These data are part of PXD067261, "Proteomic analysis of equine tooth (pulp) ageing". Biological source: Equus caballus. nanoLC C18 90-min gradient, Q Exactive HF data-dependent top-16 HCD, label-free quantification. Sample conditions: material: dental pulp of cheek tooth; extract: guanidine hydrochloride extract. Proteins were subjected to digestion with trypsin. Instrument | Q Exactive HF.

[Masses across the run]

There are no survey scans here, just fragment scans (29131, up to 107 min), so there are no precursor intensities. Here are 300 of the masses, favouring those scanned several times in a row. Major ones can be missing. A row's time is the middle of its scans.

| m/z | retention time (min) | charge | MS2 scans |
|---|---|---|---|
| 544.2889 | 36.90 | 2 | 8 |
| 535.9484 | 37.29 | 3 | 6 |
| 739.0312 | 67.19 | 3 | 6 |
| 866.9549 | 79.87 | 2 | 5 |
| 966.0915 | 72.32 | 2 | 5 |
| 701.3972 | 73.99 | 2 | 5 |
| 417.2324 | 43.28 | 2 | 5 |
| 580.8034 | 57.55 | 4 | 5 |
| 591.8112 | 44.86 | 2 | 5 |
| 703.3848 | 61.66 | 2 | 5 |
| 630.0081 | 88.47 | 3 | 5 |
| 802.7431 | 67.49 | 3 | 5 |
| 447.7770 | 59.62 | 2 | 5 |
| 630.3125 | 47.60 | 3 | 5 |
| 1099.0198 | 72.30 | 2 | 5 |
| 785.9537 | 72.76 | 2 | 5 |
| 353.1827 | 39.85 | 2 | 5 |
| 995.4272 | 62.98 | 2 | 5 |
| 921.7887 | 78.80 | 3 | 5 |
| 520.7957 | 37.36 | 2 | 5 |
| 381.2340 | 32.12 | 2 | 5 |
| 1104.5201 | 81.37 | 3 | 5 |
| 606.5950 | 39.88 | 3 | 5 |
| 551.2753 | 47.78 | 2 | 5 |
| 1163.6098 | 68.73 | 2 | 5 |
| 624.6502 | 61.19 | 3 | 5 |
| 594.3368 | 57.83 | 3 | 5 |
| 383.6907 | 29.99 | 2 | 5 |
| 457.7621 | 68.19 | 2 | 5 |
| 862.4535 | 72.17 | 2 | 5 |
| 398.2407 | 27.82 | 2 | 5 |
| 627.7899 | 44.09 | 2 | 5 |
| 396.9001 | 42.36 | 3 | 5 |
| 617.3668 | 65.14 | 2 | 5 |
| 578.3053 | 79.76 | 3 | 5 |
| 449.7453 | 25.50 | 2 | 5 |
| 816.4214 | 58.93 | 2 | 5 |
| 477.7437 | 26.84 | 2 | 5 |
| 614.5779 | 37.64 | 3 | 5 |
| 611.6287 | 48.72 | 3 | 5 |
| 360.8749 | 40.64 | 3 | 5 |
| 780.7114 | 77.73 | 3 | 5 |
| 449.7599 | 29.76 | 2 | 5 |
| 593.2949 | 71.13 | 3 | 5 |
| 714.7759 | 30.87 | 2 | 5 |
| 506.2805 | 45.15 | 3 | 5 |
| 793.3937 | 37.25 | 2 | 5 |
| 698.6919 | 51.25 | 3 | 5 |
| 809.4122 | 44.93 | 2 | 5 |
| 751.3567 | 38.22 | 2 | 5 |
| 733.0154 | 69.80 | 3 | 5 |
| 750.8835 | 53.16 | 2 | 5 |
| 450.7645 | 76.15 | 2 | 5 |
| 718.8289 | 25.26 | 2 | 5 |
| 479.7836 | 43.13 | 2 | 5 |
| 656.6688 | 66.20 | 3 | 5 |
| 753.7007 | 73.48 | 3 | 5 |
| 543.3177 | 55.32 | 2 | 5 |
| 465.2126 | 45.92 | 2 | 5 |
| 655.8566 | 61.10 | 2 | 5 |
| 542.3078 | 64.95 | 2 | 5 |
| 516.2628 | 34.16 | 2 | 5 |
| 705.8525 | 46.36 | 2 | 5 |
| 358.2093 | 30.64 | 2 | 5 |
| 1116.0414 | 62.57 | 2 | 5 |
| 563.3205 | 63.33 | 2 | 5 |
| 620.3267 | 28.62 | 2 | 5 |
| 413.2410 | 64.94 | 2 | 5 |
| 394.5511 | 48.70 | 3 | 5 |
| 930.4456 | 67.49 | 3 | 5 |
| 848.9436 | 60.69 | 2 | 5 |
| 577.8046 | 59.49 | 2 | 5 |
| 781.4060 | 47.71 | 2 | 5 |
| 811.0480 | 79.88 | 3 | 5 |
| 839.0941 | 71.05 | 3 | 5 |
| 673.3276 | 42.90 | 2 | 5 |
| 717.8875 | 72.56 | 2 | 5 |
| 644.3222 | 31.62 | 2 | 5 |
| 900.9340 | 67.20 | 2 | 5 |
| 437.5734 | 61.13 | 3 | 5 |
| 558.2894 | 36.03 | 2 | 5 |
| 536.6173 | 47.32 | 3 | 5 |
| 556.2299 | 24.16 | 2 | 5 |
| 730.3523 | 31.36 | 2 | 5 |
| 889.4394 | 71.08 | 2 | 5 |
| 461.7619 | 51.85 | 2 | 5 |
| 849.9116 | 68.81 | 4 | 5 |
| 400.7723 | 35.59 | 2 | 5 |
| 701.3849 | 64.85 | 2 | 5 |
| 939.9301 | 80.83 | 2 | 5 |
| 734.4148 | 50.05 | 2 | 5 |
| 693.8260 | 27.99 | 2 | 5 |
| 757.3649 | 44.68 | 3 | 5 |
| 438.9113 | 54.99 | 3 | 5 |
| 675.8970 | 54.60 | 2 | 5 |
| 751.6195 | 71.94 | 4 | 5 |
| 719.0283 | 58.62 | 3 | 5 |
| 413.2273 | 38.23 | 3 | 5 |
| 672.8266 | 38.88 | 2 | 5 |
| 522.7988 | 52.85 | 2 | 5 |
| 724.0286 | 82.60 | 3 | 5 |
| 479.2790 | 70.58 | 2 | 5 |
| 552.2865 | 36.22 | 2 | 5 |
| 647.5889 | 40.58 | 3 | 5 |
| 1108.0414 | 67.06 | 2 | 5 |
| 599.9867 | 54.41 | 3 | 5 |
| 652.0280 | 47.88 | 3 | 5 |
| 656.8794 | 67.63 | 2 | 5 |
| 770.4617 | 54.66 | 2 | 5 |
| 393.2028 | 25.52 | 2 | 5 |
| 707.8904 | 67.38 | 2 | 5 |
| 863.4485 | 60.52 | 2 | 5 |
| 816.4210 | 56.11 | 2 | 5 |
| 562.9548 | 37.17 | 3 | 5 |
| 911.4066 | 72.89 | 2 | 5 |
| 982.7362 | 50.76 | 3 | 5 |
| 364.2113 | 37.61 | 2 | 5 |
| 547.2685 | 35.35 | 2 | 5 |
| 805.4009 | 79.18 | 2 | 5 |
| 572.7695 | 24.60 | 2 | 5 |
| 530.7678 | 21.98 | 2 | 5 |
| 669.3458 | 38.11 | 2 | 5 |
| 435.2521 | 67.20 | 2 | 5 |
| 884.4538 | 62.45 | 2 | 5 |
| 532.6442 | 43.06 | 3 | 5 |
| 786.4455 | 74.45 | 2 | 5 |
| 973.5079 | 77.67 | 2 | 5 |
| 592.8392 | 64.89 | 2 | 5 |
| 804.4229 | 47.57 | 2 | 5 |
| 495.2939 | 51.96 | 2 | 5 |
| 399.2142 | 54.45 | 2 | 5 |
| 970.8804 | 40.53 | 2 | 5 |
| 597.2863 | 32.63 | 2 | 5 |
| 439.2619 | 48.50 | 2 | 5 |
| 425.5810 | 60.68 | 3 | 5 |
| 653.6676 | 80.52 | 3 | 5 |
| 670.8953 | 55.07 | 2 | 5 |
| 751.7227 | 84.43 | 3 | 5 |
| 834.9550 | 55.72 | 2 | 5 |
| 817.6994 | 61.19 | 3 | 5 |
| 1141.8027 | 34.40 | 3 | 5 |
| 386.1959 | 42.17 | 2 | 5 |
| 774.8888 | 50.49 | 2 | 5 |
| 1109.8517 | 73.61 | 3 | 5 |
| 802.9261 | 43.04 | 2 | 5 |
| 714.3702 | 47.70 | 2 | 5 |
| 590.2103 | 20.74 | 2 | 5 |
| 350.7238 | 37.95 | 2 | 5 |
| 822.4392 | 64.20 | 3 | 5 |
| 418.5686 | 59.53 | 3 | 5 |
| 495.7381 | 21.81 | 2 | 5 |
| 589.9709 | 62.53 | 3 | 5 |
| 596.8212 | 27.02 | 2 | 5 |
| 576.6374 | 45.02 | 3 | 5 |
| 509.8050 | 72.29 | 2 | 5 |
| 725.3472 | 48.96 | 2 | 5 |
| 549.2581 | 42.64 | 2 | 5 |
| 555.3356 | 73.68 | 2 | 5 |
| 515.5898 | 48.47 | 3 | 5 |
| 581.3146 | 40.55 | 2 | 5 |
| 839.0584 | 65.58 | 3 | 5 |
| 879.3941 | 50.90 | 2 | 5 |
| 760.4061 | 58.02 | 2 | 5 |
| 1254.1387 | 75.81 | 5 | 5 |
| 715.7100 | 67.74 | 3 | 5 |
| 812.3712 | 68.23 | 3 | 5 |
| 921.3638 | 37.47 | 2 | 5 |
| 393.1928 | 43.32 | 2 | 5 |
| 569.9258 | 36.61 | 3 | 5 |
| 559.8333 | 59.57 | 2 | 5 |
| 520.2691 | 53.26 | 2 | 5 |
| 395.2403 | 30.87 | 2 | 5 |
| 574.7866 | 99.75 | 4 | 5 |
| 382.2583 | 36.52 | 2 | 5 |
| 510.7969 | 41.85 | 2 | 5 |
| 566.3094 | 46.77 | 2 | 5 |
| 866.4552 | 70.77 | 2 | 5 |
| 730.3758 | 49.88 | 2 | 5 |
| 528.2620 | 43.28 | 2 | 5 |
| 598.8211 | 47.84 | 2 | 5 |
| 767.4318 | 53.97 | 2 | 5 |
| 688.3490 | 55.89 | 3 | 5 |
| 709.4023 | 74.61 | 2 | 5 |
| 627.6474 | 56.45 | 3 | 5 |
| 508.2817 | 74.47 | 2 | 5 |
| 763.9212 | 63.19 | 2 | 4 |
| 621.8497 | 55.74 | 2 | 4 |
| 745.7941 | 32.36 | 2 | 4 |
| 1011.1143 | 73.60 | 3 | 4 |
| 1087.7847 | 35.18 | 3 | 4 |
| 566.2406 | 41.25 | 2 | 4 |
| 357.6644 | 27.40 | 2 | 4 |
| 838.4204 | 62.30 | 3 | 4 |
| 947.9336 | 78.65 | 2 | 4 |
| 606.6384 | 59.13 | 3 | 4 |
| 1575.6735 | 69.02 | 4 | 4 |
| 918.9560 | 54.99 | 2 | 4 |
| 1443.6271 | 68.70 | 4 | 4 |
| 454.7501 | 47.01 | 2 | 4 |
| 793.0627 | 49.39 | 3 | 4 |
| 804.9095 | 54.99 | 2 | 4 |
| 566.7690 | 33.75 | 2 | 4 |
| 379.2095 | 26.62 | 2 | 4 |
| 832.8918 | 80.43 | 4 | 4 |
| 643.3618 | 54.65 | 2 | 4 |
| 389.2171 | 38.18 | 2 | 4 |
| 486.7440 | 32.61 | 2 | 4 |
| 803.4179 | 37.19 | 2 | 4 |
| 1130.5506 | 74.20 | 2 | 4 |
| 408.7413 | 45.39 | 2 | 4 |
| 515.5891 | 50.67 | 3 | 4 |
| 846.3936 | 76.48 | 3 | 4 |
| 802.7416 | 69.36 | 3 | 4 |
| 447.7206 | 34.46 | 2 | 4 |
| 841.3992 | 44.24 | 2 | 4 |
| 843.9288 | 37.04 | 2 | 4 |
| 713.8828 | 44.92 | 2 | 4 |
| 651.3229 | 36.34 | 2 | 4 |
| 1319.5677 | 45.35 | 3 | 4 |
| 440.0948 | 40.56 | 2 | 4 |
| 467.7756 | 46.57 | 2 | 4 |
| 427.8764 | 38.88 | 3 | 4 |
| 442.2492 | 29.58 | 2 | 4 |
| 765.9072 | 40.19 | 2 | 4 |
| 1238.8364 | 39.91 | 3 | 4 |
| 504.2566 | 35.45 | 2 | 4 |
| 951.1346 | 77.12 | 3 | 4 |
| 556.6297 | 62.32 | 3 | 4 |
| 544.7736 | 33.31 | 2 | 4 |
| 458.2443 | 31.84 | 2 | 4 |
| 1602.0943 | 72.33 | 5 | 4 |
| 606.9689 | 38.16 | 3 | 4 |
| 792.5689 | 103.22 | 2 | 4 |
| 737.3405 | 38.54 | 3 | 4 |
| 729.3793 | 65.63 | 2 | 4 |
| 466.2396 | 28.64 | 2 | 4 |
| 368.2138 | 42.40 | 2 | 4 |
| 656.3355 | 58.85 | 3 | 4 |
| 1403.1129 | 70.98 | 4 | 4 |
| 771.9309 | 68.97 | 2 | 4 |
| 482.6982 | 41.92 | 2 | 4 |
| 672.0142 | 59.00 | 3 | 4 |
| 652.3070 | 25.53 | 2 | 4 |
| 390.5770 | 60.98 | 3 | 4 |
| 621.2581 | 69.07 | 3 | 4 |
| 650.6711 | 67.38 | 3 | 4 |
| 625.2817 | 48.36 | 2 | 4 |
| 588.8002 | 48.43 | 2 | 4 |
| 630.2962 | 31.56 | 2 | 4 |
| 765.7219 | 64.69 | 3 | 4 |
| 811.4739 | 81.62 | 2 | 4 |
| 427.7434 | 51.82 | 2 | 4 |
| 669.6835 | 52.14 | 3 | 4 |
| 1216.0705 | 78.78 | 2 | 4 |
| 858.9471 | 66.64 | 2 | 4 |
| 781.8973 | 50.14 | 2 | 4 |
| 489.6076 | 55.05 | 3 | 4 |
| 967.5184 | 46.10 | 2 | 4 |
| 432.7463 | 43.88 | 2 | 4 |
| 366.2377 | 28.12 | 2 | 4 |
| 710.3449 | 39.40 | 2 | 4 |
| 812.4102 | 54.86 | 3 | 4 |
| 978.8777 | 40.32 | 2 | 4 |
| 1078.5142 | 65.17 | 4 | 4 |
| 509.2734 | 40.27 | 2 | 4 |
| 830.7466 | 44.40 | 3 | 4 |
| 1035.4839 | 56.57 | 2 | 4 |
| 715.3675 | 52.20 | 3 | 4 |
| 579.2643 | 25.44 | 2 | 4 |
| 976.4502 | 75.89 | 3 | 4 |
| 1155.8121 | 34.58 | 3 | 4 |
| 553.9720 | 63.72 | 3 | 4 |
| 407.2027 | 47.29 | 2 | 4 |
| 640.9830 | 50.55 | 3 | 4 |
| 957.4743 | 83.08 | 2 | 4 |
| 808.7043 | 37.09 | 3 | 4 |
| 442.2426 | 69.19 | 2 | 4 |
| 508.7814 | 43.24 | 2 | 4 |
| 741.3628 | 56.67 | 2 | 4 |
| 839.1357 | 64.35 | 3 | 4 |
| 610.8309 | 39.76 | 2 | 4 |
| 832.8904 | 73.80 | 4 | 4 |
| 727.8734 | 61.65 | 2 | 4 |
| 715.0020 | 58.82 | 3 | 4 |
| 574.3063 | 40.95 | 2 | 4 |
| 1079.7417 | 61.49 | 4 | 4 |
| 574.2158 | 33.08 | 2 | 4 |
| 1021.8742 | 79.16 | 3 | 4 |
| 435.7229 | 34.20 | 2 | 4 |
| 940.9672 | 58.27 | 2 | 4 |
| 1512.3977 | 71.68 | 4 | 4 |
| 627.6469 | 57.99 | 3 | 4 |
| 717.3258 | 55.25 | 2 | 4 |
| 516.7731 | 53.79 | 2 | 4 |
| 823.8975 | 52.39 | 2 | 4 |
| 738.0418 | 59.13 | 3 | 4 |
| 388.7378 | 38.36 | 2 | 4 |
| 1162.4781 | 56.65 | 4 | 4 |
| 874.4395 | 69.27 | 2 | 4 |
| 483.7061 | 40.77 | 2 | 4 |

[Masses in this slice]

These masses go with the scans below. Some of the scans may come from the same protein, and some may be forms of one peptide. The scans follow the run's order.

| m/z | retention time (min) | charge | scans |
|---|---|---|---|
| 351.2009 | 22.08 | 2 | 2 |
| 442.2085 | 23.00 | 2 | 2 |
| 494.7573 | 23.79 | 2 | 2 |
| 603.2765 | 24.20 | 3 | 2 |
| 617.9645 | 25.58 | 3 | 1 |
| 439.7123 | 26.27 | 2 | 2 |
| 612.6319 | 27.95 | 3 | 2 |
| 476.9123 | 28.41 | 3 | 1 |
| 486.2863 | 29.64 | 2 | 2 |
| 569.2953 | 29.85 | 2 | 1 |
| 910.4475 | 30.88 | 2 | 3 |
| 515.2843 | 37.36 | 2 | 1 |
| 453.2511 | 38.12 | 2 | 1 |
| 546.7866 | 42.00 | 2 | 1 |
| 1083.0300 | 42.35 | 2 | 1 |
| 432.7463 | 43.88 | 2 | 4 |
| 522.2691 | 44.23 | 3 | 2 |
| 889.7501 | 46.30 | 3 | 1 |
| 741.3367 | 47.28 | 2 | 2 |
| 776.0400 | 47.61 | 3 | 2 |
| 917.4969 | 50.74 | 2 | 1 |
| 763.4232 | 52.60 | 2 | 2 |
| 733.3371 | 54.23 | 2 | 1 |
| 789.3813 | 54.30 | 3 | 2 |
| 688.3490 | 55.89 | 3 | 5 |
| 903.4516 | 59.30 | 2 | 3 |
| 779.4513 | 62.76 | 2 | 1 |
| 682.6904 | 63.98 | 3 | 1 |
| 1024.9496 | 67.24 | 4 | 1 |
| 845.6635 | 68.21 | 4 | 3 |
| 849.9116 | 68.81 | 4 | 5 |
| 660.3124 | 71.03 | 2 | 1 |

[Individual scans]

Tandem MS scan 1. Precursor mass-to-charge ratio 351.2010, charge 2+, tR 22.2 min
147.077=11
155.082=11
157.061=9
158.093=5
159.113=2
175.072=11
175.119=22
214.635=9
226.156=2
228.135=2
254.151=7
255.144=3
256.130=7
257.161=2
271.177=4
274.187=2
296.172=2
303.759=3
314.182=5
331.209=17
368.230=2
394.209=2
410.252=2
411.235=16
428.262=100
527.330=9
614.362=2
Fragment matches:
175.119 y1
274.187 y2
331.209 y3
428.262 y4
214.635 y4^2
527.330 y5
614.362 y6
175.072 b2
158.093 y1-NH3
257.161 y2-NH3
314.182 y3-NH3
410.252 y4-H2O
411.235 y4-NH3
157.061 b2-H2O
256.130 b3-H2O
147.077 a2
155.082 int PG
254.151 int VPG
Match: SSVPGVR (99%)
Protein: Vimentin (VIM, F7B5C4)

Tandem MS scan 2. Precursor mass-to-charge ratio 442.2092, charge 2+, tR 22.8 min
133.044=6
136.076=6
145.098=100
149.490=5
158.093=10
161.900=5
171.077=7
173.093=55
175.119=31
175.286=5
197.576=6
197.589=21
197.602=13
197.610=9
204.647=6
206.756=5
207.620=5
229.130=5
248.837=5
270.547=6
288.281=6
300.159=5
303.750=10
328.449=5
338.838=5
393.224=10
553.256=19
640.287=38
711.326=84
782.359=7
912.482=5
Fragment matches:
175.119 y1
393.224 y3
553.256 y4
640.287 y5
711.326 y6
782.359 y7
173.093 b2
158.093 y1-NH3
229.130 y2-NH3
145.098 a2
133.044 immonium C(cam)
Match: TAASC[+57.0215]FAR (99%)
Protein: Phospholipase A2 (PLA2G2A, A0A9L0RFD9)

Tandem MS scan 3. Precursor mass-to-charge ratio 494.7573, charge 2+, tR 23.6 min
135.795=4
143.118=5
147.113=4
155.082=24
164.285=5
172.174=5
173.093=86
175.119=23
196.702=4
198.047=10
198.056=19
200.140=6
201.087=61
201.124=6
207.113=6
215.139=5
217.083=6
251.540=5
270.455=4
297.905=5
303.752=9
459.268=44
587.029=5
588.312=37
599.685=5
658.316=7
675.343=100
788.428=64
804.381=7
Fragment matches:
175.119 y1
459.268 y4
588.312 y5
675.343 y6
788.428 y7
201.087 b2
658.316 y6-NH3
173.093 a2
201.124 int LS
217.083 int SE
Match: AELSEGQVR (99%)
Protein: Tropomyosin 1 (TPM1, A0A3Q2GX84)

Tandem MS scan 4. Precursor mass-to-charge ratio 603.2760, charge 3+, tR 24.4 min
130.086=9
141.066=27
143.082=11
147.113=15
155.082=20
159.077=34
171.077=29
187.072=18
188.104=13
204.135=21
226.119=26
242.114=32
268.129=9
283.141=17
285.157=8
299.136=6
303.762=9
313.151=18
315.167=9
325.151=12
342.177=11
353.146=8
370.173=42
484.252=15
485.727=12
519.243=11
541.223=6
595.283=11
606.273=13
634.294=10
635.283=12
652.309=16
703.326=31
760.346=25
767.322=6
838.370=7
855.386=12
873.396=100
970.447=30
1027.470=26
Fragment matches:
147.113 y1
204.135 y2
519.243 y5
606.273 y6
703.326 y7
760.346 y8
873.396 y9
970.447 y10
485.727 y10^2
1027.470 y11
187.072 b2
838.370 b10
130.086 y1-NH3
315.167 y3-H2O
855.386 y9-H2O
635.283 b8-H2O
159.077 a2
143.082 int AA
155.082 int GP
171.077 int P[+15.9949]G
226.119 int PQ
242.114 int P[+15.9949]GA
268.129 int GPP[+15.9949]
283.141 int GPQ
299.136 int GPSG
313.151 int P[+15.9949]GAA
325.151 int GPP[+15.9949]G
370.173 int P[+15.9949]GAAG
541.223 int P[+15.9949]GPSGE
Match: GEP[+15.9949]GAAGPQGPP[+15.9949]GPSGEEGK (60%); or GEPGAAGP[+15.9949]QGPP[+15.9949]GPSGEEGK (5%); or none of these (35%)
Protein: Collagen type I alpha 2 chain (COL1A2, F6RTI8), if the peptide is right

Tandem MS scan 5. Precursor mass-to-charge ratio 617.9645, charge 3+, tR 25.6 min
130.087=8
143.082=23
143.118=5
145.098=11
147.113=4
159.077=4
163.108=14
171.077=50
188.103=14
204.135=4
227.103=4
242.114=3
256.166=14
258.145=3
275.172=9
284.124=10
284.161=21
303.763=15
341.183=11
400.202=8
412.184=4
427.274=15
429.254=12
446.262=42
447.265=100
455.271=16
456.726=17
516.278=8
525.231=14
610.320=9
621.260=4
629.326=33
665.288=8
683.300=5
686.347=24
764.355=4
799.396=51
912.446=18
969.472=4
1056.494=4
Fragment matches:
147.113 y1
204.135 y2
275.172 y3
516.278 y6
629.326 y7
686.347 y8
799.396 y9
400.202 y9^2
912.446 y10
456.726 y10^2
969.472 y11
1056.494 y12
159.077 b2
683.300 b8
130.087 y1-NH3
258.145 y3-NH3
665.288 b8-H2O
242.114 int GPS
284.124 int GP[+15.9949]P[+15.9949]
412.184 int P[+15.9949]GPSG
525.231 int P[+15.9949]P[+15.9949]GPSG
Match: TGP[+15.9949]P[+15.9949]GPSGISGP[+15.9949]P[+15.9949]GP[+15.9949]P[+15.9949]GAAGK (35%); or TGPP[+15.9949]GP[+15.9949]SGISGP[+15.9949]P[+15.9949]GP[+15.9949]P[+15.9949]GAAGK (35%); or none of these (30%)
Protein: Collagen type I alpha 2 chain (COL1A2, F6RTI8), if the peptide is right

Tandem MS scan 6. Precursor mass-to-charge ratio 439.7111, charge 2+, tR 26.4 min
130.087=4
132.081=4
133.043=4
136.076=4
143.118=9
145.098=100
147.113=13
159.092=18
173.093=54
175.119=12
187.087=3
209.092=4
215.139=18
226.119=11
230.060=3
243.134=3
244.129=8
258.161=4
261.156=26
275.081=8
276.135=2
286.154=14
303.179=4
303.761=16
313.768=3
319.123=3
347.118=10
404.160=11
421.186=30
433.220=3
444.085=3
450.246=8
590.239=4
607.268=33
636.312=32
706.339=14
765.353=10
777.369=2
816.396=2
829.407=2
Fragment matches:
147.113 y1
261.156 y2
421.186 y3
607.268 y4
706.339 y5
777.369 y6
173.093 b2
130.087 y1-NH3
244.129 y2-NH3
404.160 y3-NH3
590.239 y4-NH3
145.098 a2
258.161 int VW-CO
275.081 int C[+57.0215]N
286.154 int VW
319.123 int WC[+57.0215]-CO
347.118 int WC[+57.0215]
133.043 immonium C(cam)
159.092 immonium W
Match: TAVWC[+57.0215]NK (90%)
Protein: Glutathione S-transferase (A0A3Q2I9R9)

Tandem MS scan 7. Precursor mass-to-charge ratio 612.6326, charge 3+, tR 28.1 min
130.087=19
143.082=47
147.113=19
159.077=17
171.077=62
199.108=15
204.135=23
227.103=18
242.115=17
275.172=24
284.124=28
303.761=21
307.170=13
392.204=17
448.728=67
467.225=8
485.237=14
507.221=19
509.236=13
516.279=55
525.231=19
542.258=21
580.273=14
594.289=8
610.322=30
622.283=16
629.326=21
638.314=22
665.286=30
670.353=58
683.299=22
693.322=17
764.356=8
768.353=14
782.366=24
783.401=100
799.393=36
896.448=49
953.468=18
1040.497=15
Fragment matches:
147.113 y1
204.135 y2
275.172 y3
516.279 y6
307.170 y7^2
670.353 y8
783.401 y9
392.204 y9^2
896.448 y10
448.728 y10^2
953.468 y11
1040.497 y12
159.077 b2
683.299 b8
130.087 y1-NH3
665.286 b8-H2O
143.082 int AA
171.077 int GP[+15.9949]
199.108 int P[+15.9949]P[+15.9949]-CO
227.103 int P[+15.9949]P[+15.9949]
242.115 int GPS
284.124 int GP[+15.9949]P[+15.9949]
467.225 int PP[+15.9949]GAAG
509.236 int P[+15.9949]GPP[+15.9949]GA
525.231 int P[+15.9949]P[+15.9949]GPSG
Match: TGP[+15.9949]P[+15.9949]GPSGISGP[+15.9949]P[+15.9949]GPP[+15.9949]GAAGK (30%); or TGPP[+15.9949]GP[+15.9949]SGISGP[+15.9949]P[+15.9949]GPP[+15.9949]GAAGK (30%); or none of these (40%)
Protein: Collagen type I alpha 2 chain (COL1A2, F6RTI8), if the peptide is right

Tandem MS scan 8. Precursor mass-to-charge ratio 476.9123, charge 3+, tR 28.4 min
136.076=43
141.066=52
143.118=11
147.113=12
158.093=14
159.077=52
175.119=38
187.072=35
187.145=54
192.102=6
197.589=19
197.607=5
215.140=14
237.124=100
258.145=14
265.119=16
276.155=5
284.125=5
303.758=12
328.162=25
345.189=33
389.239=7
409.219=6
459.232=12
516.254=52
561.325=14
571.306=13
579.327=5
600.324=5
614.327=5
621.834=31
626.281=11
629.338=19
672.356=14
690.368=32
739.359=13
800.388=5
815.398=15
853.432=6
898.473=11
Fragment matches:
175.119 y1
345.189 y3
459.232 y4
516.254 y5
629.338 y6
815.398 y8
571.306 y11^2
621.834 y12^2
187.072 b2
614.327 b6
800.388 b8
158.093 y1-NH3
328.162 y3-NH3
159.077 a2
Match: GETGLRGEIGNP[+15.9949]GR (75%); or none of these (25%)
Protein: Collagen type I alpha 2 chain (COL1A2, F6RTI8), if the peptide is right

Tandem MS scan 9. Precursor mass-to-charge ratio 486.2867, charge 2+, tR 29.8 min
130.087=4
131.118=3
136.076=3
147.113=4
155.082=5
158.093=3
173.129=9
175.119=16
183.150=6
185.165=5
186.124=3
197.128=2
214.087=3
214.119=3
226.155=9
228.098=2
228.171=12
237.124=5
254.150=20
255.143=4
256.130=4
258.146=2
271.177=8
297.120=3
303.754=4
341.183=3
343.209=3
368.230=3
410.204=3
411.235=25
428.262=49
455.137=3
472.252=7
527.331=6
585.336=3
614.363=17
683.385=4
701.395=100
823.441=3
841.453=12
Relative to scan 1, this peptide measures about 270.17 Da heavier. Recurring here: that scan's y1, y4, y5 and y6.
Fragment matches:
175.119 y1
428.262 y4
527.331 y5
614.363 y6
701.395 y7
271.177 b2
158.093 y1-NH3
411.235 y4-NH3
683.385 y7-H2O
841.453 y8-NH3
254.150 b2-NH3
341.183 b3-NH3
214.119 b4-H2O^2
155.082 int PG
197.128 int VP
Match: LR[+0.9840]SSVPGVR (90%)
Protein: Vimentin (VIM, F7B5C4)

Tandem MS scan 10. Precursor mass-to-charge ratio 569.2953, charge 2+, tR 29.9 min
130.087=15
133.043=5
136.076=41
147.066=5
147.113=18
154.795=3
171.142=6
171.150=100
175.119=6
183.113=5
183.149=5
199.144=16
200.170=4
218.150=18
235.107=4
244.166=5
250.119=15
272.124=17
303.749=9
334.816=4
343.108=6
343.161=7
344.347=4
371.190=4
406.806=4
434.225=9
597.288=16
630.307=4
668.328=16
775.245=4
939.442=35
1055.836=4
Fragment matches:
147.113 y1
218.150 y2
434.225 y4
597.288 y5
668.328 y6
939.442 y9
199.144 b2
371.190 b4
130.087 y1-NH3
171.150 a2
235.107 int AY
272.124 int VGD
343.161 int GDVA
136.076 immonium Y
Match: VVGDVAYSEAK (99%)
Protein: C-1-tetrahydrofolate synthase, cytoplasmic (MTHFD1, A0A9L0SVF2)

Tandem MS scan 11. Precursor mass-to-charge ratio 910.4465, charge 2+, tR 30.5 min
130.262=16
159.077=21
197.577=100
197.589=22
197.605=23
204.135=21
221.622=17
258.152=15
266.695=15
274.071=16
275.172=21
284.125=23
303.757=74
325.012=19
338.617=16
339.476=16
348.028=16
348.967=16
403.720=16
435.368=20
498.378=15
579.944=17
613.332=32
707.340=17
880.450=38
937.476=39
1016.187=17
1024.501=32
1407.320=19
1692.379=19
Fragment matches:
204.135 y2
275.172 y3
613.332 y7
880.450 y10
937.476 y11
1024.501 y12
159.077 b2
284.125 int GP[+15.9949]P[+15.9949]
Match: TGP[+15.9949]P[+15.9949]GPSGISGPP[+15.9949]GPP[+15.9949]GAAGK (15%); or TGPP[+15.9949]GP[+15.9949]SGISGPP[+15.9949]GPP[+15.9949]GAAGK (15%); or none of these (70%)
Protein: Collagen type I alpha 2 chain (COL1A2, F6RTI8), if the peptide is right

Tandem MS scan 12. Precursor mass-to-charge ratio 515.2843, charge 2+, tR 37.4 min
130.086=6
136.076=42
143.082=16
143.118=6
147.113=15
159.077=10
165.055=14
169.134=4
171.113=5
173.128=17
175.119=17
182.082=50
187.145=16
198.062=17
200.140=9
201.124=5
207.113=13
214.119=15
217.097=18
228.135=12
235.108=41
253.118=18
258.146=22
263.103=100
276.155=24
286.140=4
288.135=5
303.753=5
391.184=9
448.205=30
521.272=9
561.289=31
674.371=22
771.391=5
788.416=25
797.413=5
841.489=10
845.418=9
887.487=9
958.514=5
Fragment matches:
147.113 y1
276.155 y2
391.184 y3
448.205 y4
561.289 y5
674.371 y6
788.416 y7
887.487 y8
958.514 y9
143.082 b2
130.086 y1-NH3
258.146 y2-H2O
771.391 y7-NH3
286.140 int LGD
Match: AAVNLLGDEK (99%)
Protein: Receptor expression-enhancing protein (REEP5, A0A9L0RD83)

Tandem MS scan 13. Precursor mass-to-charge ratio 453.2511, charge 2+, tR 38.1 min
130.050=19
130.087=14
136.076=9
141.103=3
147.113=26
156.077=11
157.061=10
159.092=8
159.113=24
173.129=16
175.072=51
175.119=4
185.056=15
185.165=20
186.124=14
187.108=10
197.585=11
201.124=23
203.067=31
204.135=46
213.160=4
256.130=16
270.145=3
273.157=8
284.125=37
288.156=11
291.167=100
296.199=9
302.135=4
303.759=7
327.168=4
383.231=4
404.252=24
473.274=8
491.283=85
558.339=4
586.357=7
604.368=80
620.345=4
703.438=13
Fragment matches:
147.113 y1
204.135 y2
291.167 y3
404.252 y4
491.283 y5
604.368 y6
703.438 y7
203.067 b2
302.135 b3
130.087 y1-NH3
186.124 y2-H2O
187.108 y2-NH3
273.157 y3-H2O
473.274 y5-H2O
586.357 y6-H2O
185.056 b2-H2O
284.125 b3-H2O
175.072 a2
173.129 int IS-CO
185.165 int VI-CO
201.124 int IS
213.160 int VI
270.145 int SLS-H2O
288.156 int SLS
Match: DSVISLSGK (99%)
Protein: Superoxide dismutase [Cu-Zn] (SOD1, P00443)

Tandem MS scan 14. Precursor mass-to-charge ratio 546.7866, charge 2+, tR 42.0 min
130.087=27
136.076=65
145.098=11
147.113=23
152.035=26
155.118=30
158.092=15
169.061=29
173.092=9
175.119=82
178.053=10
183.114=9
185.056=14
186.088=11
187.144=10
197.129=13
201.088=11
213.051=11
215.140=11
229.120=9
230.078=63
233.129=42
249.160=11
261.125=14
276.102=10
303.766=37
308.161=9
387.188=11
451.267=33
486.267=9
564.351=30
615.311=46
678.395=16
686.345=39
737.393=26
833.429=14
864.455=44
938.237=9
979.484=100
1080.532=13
Fragment matches:
175.119 y1
451.267 y3
564.351 y4
678.395 y5
864.455 y7
979.484 y8
229.120 b2
158.092 y1-NH3
136.076 immonium Y
Match: LDGENIYIR (90%)
Protein: Protein 4.1 (EPB41, A0A3Q2HSH6)

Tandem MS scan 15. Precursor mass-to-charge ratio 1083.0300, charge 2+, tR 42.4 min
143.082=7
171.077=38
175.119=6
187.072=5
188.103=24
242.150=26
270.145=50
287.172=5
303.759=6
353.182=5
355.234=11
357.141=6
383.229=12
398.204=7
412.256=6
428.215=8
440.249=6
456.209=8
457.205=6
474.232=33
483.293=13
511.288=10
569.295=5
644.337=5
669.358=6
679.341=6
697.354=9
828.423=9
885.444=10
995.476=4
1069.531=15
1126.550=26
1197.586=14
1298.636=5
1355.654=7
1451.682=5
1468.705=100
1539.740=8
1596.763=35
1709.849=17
Fragment matches:
175.119 y1
474.232 y4
644.337 y6
828.423 y8
885.444 y9
1069.531 y11
1126.550 y12
1197.586 y13
1298.636 y14
1355.654 y15
1468.705 y16
1539.740 y17
1596.763 y18
1709.849 y19
187.072 b2
357.141 b4
456.209 b5
569.295 b6
697.354 b8
457.205 y4-NH3
1451.682 y16-NH3
679.341 b8-H2O
428.215 a5
669.358 a8
143.082 int P[+15.9949]G-CO
171.077 int P[+15.9949]G
242.150 int LGA
270.145 int P[+15.9949]GV
383.229 int P[+15.9949]GVL
440.249 int P[+15.9949]GVLG
511.288 int P[+15.9949]GVLGA
Match: GEP[+15.9949]GVLGAP[+15.9949]GTAGPSGPSGLP[+15.9949]GER (70%); or none of these (30%)
Protein: Collagen type I alpha 2 chain (COL1A2, F6RTI8), if the peptide is right

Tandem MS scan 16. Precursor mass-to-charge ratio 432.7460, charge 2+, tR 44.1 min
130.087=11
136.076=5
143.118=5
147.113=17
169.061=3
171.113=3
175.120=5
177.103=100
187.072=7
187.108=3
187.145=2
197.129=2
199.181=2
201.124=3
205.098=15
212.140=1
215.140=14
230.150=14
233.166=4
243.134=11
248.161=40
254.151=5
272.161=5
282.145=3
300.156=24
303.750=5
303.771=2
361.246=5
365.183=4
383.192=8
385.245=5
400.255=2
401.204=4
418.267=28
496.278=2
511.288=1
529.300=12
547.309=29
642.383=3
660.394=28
Fragment matches:
147.113 y1
248.161 y2
361.246 y3
418.267 y4
547.309 y5
660.394 y6
205.098 b2
130.087 y1-NH3
230.150 y2-H2O
400.255 y4-H2O
201.124 y4-NH3^2
529.300 y5-H2O
642.383 y6-H2O
177.103 a2
143.118 int GL-CO
169.061 int EG-H2O
171.113 int GL
187.072 int EG
187.145 int LT-CO
197.129 int LT-H2O
215.140 int LT
243.134 int IE
254.151 int GLT-H2O
272.161 int GLT
282.145 int IEG-H2O
300.156 int IEG
401.204 int EGLT
Match: GFIEGLTK (99%)
Protein: Superoxide dismutase [Cu-Zn] (SOD1, P00443)

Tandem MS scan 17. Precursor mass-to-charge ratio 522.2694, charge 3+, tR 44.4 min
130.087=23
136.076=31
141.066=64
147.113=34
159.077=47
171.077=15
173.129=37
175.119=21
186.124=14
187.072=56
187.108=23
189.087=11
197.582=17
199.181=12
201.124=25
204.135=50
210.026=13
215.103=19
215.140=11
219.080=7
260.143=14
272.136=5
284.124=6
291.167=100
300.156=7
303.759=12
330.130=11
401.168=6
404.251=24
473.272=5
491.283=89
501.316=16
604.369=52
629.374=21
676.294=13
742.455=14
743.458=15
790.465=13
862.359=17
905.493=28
Compared with scan 13, this peptide measures about 659.30 Da heavier. The peaks in common include that scan's y1, y2, y3, y4, y5 and y6. Moved by the same mass: that scan's b2 to 862.359 (b8 here).
Fragment matches:
147.113 y1
204.135 y2
291.167 y3
404.251 y4
491.283 y5
604.369 y6
790.465 y8
905.493 y9
187.072 b2
401.168 b4
862.359 b8
130.087 y1-NH3
186.124 y2-H2O
187.108 y2-NH3
473.272 y5-H2O
159.077 a2
173.129 int IS-CO
201.124 int IS
215.103 int DV
260.143 int MK
330.130 int DVD
Match: ADVDMKDSVISLSGK (99%)
Protein: Superoxide dismutase [Cu-Zn] (SOD1, P00443)

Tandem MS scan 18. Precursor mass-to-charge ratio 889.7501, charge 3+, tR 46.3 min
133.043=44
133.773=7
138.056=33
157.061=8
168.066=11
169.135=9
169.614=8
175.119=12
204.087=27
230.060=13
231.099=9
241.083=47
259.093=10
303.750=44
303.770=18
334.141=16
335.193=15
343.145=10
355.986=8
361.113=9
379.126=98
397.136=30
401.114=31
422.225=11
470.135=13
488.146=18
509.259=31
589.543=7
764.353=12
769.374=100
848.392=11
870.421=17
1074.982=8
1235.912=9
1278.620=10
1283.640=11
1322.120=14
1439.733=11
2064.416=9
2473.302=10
Fragment matches: -
Match: unidentified

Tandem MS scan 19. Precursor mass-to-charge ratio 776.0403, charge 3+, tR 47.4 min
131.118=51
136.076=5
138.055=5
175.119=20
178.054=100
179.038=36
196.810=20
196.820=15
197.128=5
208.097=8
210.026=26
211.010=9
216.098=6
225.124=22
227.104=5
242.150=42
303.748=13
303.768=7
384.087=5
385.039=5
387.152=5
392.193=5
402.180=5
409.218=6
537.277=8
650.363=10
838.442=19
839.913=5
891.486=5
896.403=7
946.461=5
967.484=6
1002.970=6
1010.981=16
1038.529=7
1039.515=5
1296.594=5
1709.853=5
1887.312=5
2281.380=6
Fragment matches:
175.119 y1
409.218 y3
537.277 y4
650.363 y5
838.442 y7
967.484 y8
1038.529 y9
1296.594 y11
242.150 b2
1002.970 b17^2
392.193 y3-NH3
225.124 b2-NH3
387.152 int QEE
Match: LQEEM[+15.9949]VQREEAESTLQSFR (99%)
Protein: Vimentin (VIM, F7B5C4)

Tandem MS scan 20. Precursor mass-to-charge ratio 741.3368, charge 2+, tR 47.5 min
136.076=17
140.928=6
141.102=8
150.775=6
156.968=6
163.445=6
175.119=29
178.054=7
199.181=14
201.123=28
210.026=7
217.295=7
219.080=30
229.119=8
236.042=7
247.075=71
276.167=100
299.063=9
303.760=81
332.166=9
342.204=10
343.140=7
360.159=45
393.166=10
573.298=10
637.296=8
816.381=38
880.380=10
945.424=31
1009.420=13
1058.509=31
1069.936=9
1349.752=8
Fragment matches:
175.119 y1
276.167 y2
637.296 y5
880.380 y7
1009.420 y8
247.075 b2
360.159 b3
573.298 y5-CH4SO
816.381 y7-CH4SO
945.424 y8-CH4SO
1058.509 y9-CH4SO
219.080 a2
332.166 a3
201.123 int DI-CO
229.119 int DI
342.204 int DIL
Match: MDILENEVM[+15.9949]DTR (99%)
Protein: Glutathione S-transferase (A0A3Q2I9R9)

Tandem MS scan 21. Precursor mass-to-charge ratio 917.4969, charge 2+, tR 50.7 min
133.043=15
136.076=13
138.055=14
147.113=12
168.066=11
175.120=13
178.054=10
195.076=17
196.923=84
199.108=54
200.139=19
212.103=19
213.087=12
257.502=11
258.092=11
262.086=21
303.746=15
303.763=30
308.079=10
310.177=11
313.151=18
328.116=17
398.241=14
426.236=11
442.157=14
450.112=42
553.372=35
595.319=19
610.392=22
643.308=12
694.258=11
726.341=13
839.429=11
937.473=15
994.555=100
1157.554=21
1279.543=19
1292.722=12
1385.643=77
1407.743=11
Fragment matches:
147.113 y1
553.372 y5
610.392 y6
994.555 y10
1292.722 y13
1407.743 y14
199.108 b2
313.151 b3
426.236 b4
726.341 b7
839.429 b8
398.241 a4
Match: TPNIN[+0.9840]GQIPTGEGPPLVK at M+1 (90%)
Protein: Protein 4.1 (EPB41, A0A3Q2HSH6)

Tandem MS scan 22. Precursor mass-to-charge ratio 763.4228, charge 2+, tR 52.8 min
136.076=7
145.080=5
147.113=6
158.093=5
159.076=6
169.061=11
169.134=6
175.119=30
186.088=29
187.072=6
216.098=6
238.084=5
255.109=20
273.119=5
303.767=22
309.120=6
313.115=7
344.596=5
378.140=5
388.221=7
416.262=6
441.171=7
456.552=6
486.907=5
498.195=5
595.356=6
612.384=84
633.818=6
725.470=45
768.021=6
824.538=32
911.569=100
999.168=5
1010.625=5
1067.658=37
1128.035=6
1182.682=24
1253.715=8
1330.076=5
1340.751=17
Fragment matches:
175.119 y1
416.262 y3
612.384 y5
725.470 y6
824.538 y7
911.569 y8
1067.658 y10
1182.682 y11
1253.715 y12
1340.751 y13
186.088 b2
273.119 b3
595.356 y5-NH3
169.061 b2-NH3
255.109 b3-H2O
441.171 b5-H2O
498.195 b6-H2O
158.093 a2
159.076 int SA
187.072 int AD
216.098 int QS
Match: GQSADGVSVIPVLQR (99%)
Protein: ADP-sugar pyrophosphatase (NUDT5, A0A9L0R751)

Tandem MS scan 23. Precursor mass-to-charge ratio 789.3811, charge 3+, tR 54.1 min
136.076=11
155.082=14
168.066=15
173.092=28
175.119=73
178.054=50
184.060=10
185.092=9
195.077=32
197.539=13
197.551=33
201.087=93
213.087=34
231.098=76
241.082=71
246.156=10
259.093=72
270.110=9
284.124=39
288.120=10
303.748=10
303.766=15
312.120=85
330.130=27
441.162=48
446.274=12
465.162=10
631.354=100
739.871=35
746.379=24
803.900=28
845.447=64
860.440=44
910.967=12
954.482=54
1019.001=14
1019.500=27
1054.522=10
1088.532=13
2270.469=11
Fragment matches:
175.119 y1
246.156 y2
446.274 y4
631.354 y6
746.379 y7
845.447 y8
1088.532 y10
739.871 y13^2
803.900 y14^2
860.440 y15^2
910.967 y16^2
954.482 y17^2
1019.001 y18^2
1054.522 y19^2
259.093 b2
330.130 b3
241.082 b2-H2O
312.120 b3-H2O
441.162 b4-H2O
231.098 a2
173.092 int EA-CO
201.087 int EA
270.110 int AES-H2O
288.120 int AES
1019.500 y18^2 iso1
Match: EEAESTLQSFRQDVDNASLAR (99%)
Protein: Vimentin (VIM, F7B5C4)

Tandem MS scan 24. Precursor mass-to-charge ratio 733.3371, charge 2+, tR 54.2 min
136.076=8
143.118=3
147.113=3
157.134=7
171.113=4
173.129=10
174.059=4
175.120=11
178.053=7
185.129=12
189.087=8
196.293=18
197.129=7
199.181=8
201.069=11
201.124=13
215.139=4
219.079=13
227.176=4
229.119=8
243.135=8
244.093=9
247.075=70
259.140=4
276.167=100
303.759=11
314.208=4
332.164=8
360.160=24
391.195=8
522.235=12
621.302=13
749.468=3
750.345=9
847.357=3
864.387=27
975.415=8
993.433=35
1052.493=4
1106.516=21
Against scan 20, the neutral mass is about 16.00 Da lighter. Shared peaks include scan 20's b2, b3, y1 and y2. Moved by the same mass: that scan's y5 to 621.302, y7 to 864.387, y8 to 993.433.
Fragment matches:
175.120 y1
276.167 y2
391.195 y3
522.235 y4
621.302 y5
750.345 y6
864.387 y7
993.433 y8
1106.516 y9
247.075 b2
360.160 b3
259.140 y2-NH3
847.357 y7-NH3
975.415 y8-H2O
219.079 a2
332.164 a3
199.181 int IL-CO
201.124 int DI-CO
215.139 int LE-CO
227.176 int IL
229.119 int DI
243.135 int LE
244.093 int EN
Match: MDILENEVMDTR (99%)
Protein: Glutathione S-transferase (A0A3Q2I9R9)

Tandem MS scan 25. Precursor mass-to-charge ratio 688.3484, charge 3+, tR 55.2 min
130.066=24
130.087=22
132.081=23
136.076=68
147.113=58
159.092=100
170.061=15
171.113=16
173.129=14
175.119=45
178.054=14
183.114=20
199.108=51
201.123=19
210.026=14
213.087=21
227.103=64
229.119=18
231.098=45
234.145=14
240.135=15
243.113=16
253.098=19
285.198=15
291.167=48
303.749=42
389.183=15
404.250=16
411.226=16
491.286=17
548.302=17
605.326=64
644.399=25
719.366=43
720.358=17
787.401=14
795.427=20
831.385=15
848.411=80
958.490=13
Fragment matches:
147.113 y1
234.145 y2
291.167 y3
404.250 y4
491.286 y5
548.302 y6
605.326 y7
719.366 y8
848.411 y9
787.401 b7
130.087 y1-NH3
831.385 y9-NH3
958.490 y19-H2O^2
240.135 b2-H2O
Match: EKGPDFLVTEVENGGSLGSK (99%)
Protein: Pyruvate kinase (PKM, A0A3Q2I196)

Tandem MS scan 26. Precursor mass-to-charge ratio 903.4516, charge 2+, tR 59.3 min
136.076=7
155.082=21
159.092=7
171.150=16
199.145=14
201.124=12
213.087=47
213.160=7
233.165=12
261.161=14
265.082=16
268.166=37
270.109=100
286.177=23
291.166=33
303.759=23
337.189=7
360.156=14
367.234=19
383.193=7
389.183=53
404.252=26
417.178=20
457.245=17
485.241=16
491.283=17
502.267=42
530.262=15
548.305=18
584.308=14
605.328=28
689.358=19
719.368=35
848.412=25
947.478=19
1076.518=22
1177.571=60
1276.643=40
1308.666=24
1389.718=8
Relative to scan 25, the neutral mass is about 257.13 Da lighter. Shared peaks include scan 25's y3, y4, y5, y6, y7, y8 and y9. Shifted by that mass: that scan's b7 to 530.262 (b5 here).
Fragment matches:
291.166 y3
404.252 y4
491.283 y5
548.305 y6
605.328 y7
719.368 y8
848.412 y9
947.478 y10
1076.518 y11
1177.571 y12
1276.643 y13
1389.718 y14
155.082 b2
270.109 b3
417.178 b4
530.262 b5
389.183 a4
502.267 a5
201.124 int VT
213.087 int PD
213.160 int LV
233.165 int FL-CO
261.161 int FL
360.156 int PDF
Match: GPDFLVTEVENGGSLGSK (99%)
Protein: Pyruvate kinase (PKM, A0A3Q2I196)

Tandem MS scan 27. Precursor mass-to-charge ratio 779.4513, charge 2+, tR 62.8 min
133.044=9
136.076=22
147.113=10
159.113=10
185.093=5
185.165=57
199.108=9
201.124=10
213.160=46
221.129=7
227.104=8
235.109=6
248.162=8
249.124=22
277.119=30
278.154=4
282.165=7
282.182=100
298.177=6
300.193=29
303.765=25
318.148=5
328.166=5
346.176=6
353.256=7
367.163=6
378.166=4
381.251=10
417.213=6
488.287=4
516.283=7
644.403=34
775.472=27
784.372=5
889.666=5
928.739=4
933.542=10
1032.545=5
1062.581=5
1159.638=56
Fragment matches:
147.113 y1
775.472 y7
933.542 y9
1062.581 y10
1159.638 y11
213.160 b2
300.193 b3
282.182 b3-H2O
381.251 b4-H2O
185.165 a2
199.108 int TP
201.124 int LS
221.129 int FT-CO
227.104 int PE
249.124 int FT
328.166 int TPF-H2O
346.176 int TPF
417.213 int PFTA
516.283 int PFTAV
Match: VLSVPEGTPFTAVLK (99%)
Protein: Ubiquitin-fold modifier 1 (A0A9L0SAA4)

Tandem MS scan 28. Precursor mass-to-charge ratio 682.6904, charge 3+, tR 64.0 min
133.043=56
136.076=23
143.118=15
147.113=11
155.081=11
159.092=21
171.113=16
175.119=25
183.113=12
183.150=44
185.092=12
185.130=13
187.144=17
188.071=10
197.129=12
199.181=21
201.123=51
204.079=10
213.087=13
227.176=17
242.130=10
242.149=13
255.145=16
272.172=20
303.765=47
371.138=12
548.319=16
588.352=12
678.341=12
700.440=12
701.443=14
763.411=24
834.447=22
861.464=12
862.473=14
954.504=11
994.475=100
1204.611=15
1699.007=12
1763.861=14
Fragment matches:
175.119 y1
272.172 y2
548.319 y4
763.411 y6
834.447 y7
994.475 y8
1204.611 y10
227.176 b2
255.145 y2-NH3
199.181 a2
133.043 immonium C(cam)
136.076 immonium Y
Match: LLQPDFQPIC[+57.0215]ASQLYPR (99%)
Protein: Dynactin subunit 4 (DCTN4, A0A3Q2I1R5)

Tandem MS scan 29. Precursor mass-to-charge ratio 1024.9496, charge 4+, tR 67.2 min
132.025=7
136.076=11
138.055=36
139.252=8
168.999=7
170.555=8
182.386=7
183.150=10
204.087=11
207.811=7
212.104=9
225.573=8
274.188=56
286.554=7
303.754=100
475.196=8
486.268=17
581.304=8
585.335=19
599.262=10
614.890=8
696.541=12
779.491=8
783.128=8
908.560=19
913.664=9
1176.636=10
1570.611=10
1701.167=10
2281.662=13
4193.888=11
Fragment matches:
274.188 y2
486.268 y4
585.335 y5
908.560 y8
599.262 int PC[+57.0215]NQV
136.076 immonium Y
Match: AEGQSC[+57.0215]ESNPNLGYPC[+57.0215]NQVMLSC[+57.0215]C[+57.0215]EGEDPLIVPDVR at M+2 (35%); or AEGQSC[+57.0215]ESNPNLGYPC[+57.0215]N[+0.9840]QVMLSC[+57.0215]C[+57.0215]EGEDPLIVPDVR at M+1 (5%); or AEGQSC[+57.0215]ESNPN[+0.9840]LGYPC[+57.0215]NQVMLSC[+57.0215]C[+57.0215]EGEDPLIVPDVR at M+1 (5%); or AEGQSC[+57.0215]ESN[+0.9840]PNLGYPC[+57.0215]NQVMLSC[+57.0215]C[+57.0215]EGEDPLIVPDVR at M+1 (5%); or none of these (50%)
Protein: Fibulin-2 (FBLN2, F6YCN2), if the peptide is right

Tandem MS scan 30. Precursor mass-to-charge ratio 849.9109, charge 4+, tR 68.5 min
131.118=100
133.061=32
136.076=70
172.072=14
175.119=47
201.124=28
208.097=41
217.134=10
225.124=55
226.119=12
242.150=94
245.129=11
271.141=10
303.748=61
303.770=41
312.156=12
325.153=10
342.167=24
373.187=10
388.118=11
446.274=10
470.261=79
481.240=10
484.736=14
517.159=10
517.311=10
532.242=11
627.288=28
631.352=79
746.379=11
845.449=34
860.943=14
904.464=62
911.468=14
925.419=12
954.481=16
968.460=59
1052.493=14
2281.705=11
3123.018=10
Fragment matches:
175.119 y1
446.274 y4
517.311 y5
631.352 y6
746.379 y7
845.449 y8
954.481 y17^2
242.150 b2
225.124 b2-NH3
Match: LQEEM[+15.9949]VQREEAESTLQSFRQDVDNASLAR at M+1 (80%); or none of these (20%)
Protein: Vimentin (VIM, F7B5C4), if the peptide is right

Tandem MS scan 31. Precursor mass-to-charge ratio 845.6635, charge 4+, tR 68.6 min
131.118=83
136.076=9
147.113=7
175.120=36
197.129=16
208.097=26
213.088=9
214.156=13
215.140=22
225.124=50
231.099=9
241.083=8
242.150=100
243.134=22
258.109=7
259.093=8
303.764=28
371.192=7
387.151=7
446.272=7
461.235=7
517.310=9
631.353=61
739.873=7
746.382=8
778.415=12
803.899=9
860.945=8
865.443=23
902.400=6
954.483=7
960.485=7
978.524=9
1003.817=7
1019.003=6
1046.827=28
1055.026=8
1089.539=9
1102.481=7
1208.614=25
Compared with scan 23, this peptide measures about 1013.50 Da heavier. Shared peaks include scan 23's y1, y4, y6, y7, y13^2, y14^2, y17^2 and y18^2.
Fragment matches:
175.120 y1
446.272 y4
517.310 y5
631.353 y6
746.382 y7
960.485 y9
739.873 y13^2
803.899 y14^2
954.483 y17^2
1019.003 y18^2
1003.817 y26^3
1046.827 y27^3
242.150 b2
371.192 b3
225.124 b2-NH3
214.156 a2
197.129 int TL-H2O
215.140 int TL
231.099 int EE-CO
241.083 int EE-H2O
258.109 int QE
259.093 int EE
387.151 int QEE
Match: LQEEMVQREEAESTLQSFRQDVDNASLAR (90%)
Protein: Vimentin (VIM, F7B5C4)

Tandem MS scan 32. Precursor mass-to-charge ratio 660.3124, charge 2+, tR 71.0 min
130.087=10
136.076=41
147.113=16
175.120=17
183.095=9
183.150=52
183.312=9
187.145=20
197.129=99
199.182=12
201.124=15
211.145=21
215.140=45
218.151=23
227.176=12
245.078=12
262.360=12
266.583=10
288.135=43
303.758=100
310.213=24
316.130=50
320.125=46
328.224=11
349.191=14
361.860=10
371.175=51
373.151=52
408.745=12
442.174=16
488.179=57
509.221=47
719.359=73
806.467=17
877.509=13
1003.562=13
Fragment matches:
147.113 y1
218.151 y2
349.191 y3
509.221 y4
719.359 y6
316.130 b3
373.151 b4
488.179 b5
130.087 y1-NH3
201.124 y2-NH3
288.135 a3
320.125 int FGD
371.175 int PIC[+57.0215]
Match: [-17.0265]-QGFGDLPIC[+57.0215]MAK (99%)
Protein: C-1-tetrahydrofolate synthase, cytoplasmic (MTHFD1, A0A9L0SVF2)

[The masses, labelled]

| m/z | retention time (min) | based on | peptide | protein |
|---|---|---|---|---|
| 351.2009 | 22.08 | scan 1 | SSVPGVR | VIM |
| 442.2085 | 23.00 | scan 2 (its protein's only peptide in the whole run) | TAASC[+57.0215]FAR | PLA2G2A (rests on one peptide) |
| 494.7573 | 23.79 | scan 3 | AELSEGQVR | TPM1 |
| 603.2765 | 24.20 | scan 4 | GEP[+15.9949]GAAGPQGPP[+15.9949]GPSGEEGK (uncertain) | COL1A2, if the peptide is right |
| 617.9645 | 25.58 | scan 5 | TGP[+15.9949]P[+15.9949]GPSGISGP[+15.9949]P[+15.9949]GP[+15.9949]P[+15.9949]GAAGK (only a guess) | COL1A2, if the peptide is right |
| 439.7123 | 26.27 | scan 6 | TAVWC[+57.0215]NK | Glutathione S-transferase (A0A3Q2I9R9) |
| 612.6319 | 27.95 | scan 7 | TGP[+15.9949]P[+15.9949]GPSGISGP[+15.9949]P[+15.9949]GPP[+15.9949]GAAGK (only a guess) | COL1A2, if the peptide is right |
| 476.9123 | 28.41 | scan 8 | GETGLRGEIGNP[+15.9949]GR (uncertain) | COL1A2, if the peptide is right |
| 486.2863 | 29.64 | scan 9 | LR[+0.9840]SSVPGVR | VIM |
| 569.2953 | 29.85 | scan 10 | VVGDVAYSEAK | MTHFD1 |
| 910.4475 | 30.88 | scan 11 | TGP[+15.9949]P[+15.9949]GPSGISGPP[+15.9949]GPP[+15.9949]GAAGK (only a guess) | COL1A2, if the peptide is right |
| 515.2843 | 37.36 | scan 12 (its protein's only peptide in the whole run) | AAVNLLGDEK | REEP5 (rests on one peptide) |
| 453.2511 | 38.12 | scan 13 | DSVISLSGK | SOD1 |
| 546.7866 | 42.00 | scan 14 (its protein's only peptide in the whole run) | LDGENIYIR | EPB41 (rests on one peptide) |
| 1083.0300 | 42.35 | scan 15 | GEP[+15.9949]GVLGAP[+15.9949]GTAGPSGPSGLP[+15.9949]GER (uncertain) | COL1A2, if the peptide is right |
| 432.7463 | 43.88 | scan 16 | GFIEGLTK | SOD1 |
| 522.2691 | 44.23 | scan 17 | ADVDMKDSVISLSGK | SOD1 |
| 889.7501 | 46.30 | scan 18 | unlabelled | - |
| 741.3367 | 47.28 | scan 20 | MDILENEVM[+15.9949]DTR | Glutathione S-transferase (A0A3Q2I9R9) |
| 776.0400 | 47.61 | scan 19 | LQEEM[+15.9949]VQREEAESTLQSFR | VIM |
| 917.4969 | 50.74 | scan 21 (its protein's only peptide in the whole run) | TPNIN[+0.9840]GQIPTGEGPPLVK at M+1 | EPB41 (rests on one peptide) |
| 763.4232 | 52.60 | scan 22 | GQSADGVSVIPVLQR | NUDT5 |
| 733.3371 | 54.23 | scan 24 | MDILENEVMDTR | Glutathione S-transferase (A0A3Q2I9R9) |
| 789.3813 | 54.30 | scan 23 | EEAESTLQSFRQDVDNASLAR | VIM |
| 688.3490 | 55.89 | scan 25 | EKGPDFLVTEVENGGSLGSK | PKM |
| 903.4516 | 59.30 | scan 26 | GPDFLVTEVENGGSLGSK | PKM |
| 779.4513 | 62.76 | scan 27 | VLSVPEGTPFTAVLK | Ubiquitin-fold modifier 1 (A0A9L0SAA4) |
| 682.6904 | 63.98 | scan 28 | LLQPDFQPIC[+57.0215]ASQLYPR | DCTN4 |
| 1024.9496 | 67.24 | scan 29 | AEGQSC[+57.0215]ESNPNLGYPC[+57.0215]NQVMLSC[+57.0215]C[+57.0215]EGEDPLIVPDVR at M+2 (only a guess) | FBLN2, if the peptide is right |
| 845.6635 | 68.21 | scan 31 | LQEEMVQREEAESTLQSFRQDVDNASLAR | VIM |
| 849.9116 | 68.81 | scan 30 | LQEEM[+15.9949]VQREEAESTLQSFRQDVDNASLAR at M+1 (uncertain) | VIM, if the peptide is right |
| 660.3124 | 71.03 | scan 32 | [-17.0265]-QGFGDLPIC[+57.0215]MAK | MTHFD1 |

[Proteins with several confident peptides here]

- Scans 1, 9, 19, 23 and 31: 5 peptides of Vimentin (VIM, F7B5C4). These scans cover residues 70-78 and 189-217 of its 471 residues. Scan 30 may belong here too.
- Scans 6, 20 and 24: 2 peptides of Glutathione S-transferase (A0A3Q2I9R9). These scans cover residues 213-224 and 328-334 of its 334 residues.
- Scans 10 and 32: 2 peptides of C-1-tetrahydrofolate synthase, cytoplasmic (MTHFD1, A0A9L0SVF2). These scans cover residues 252-262 and 855-866 of its 941 residues.
- Scans 13, 16 and 17: 3 peptides of Superoxide dismutase [Cu-Zn] (SOD1, P00443). These scans cover residues 34-41 and 96-110 of its 154 residues.
- Scans 14 and 21: 2 peptides of Protein 4.1 (EPB41, A0A3Q2HSH6). These scans cover residues 651-659 and 713-730 of its 861 residues.
- Scans 25 and 26: 2 peptides of Pyruvate kinase (PKM, A0A3Q2I196). These scans cover residues 253-272 of its 597 residues.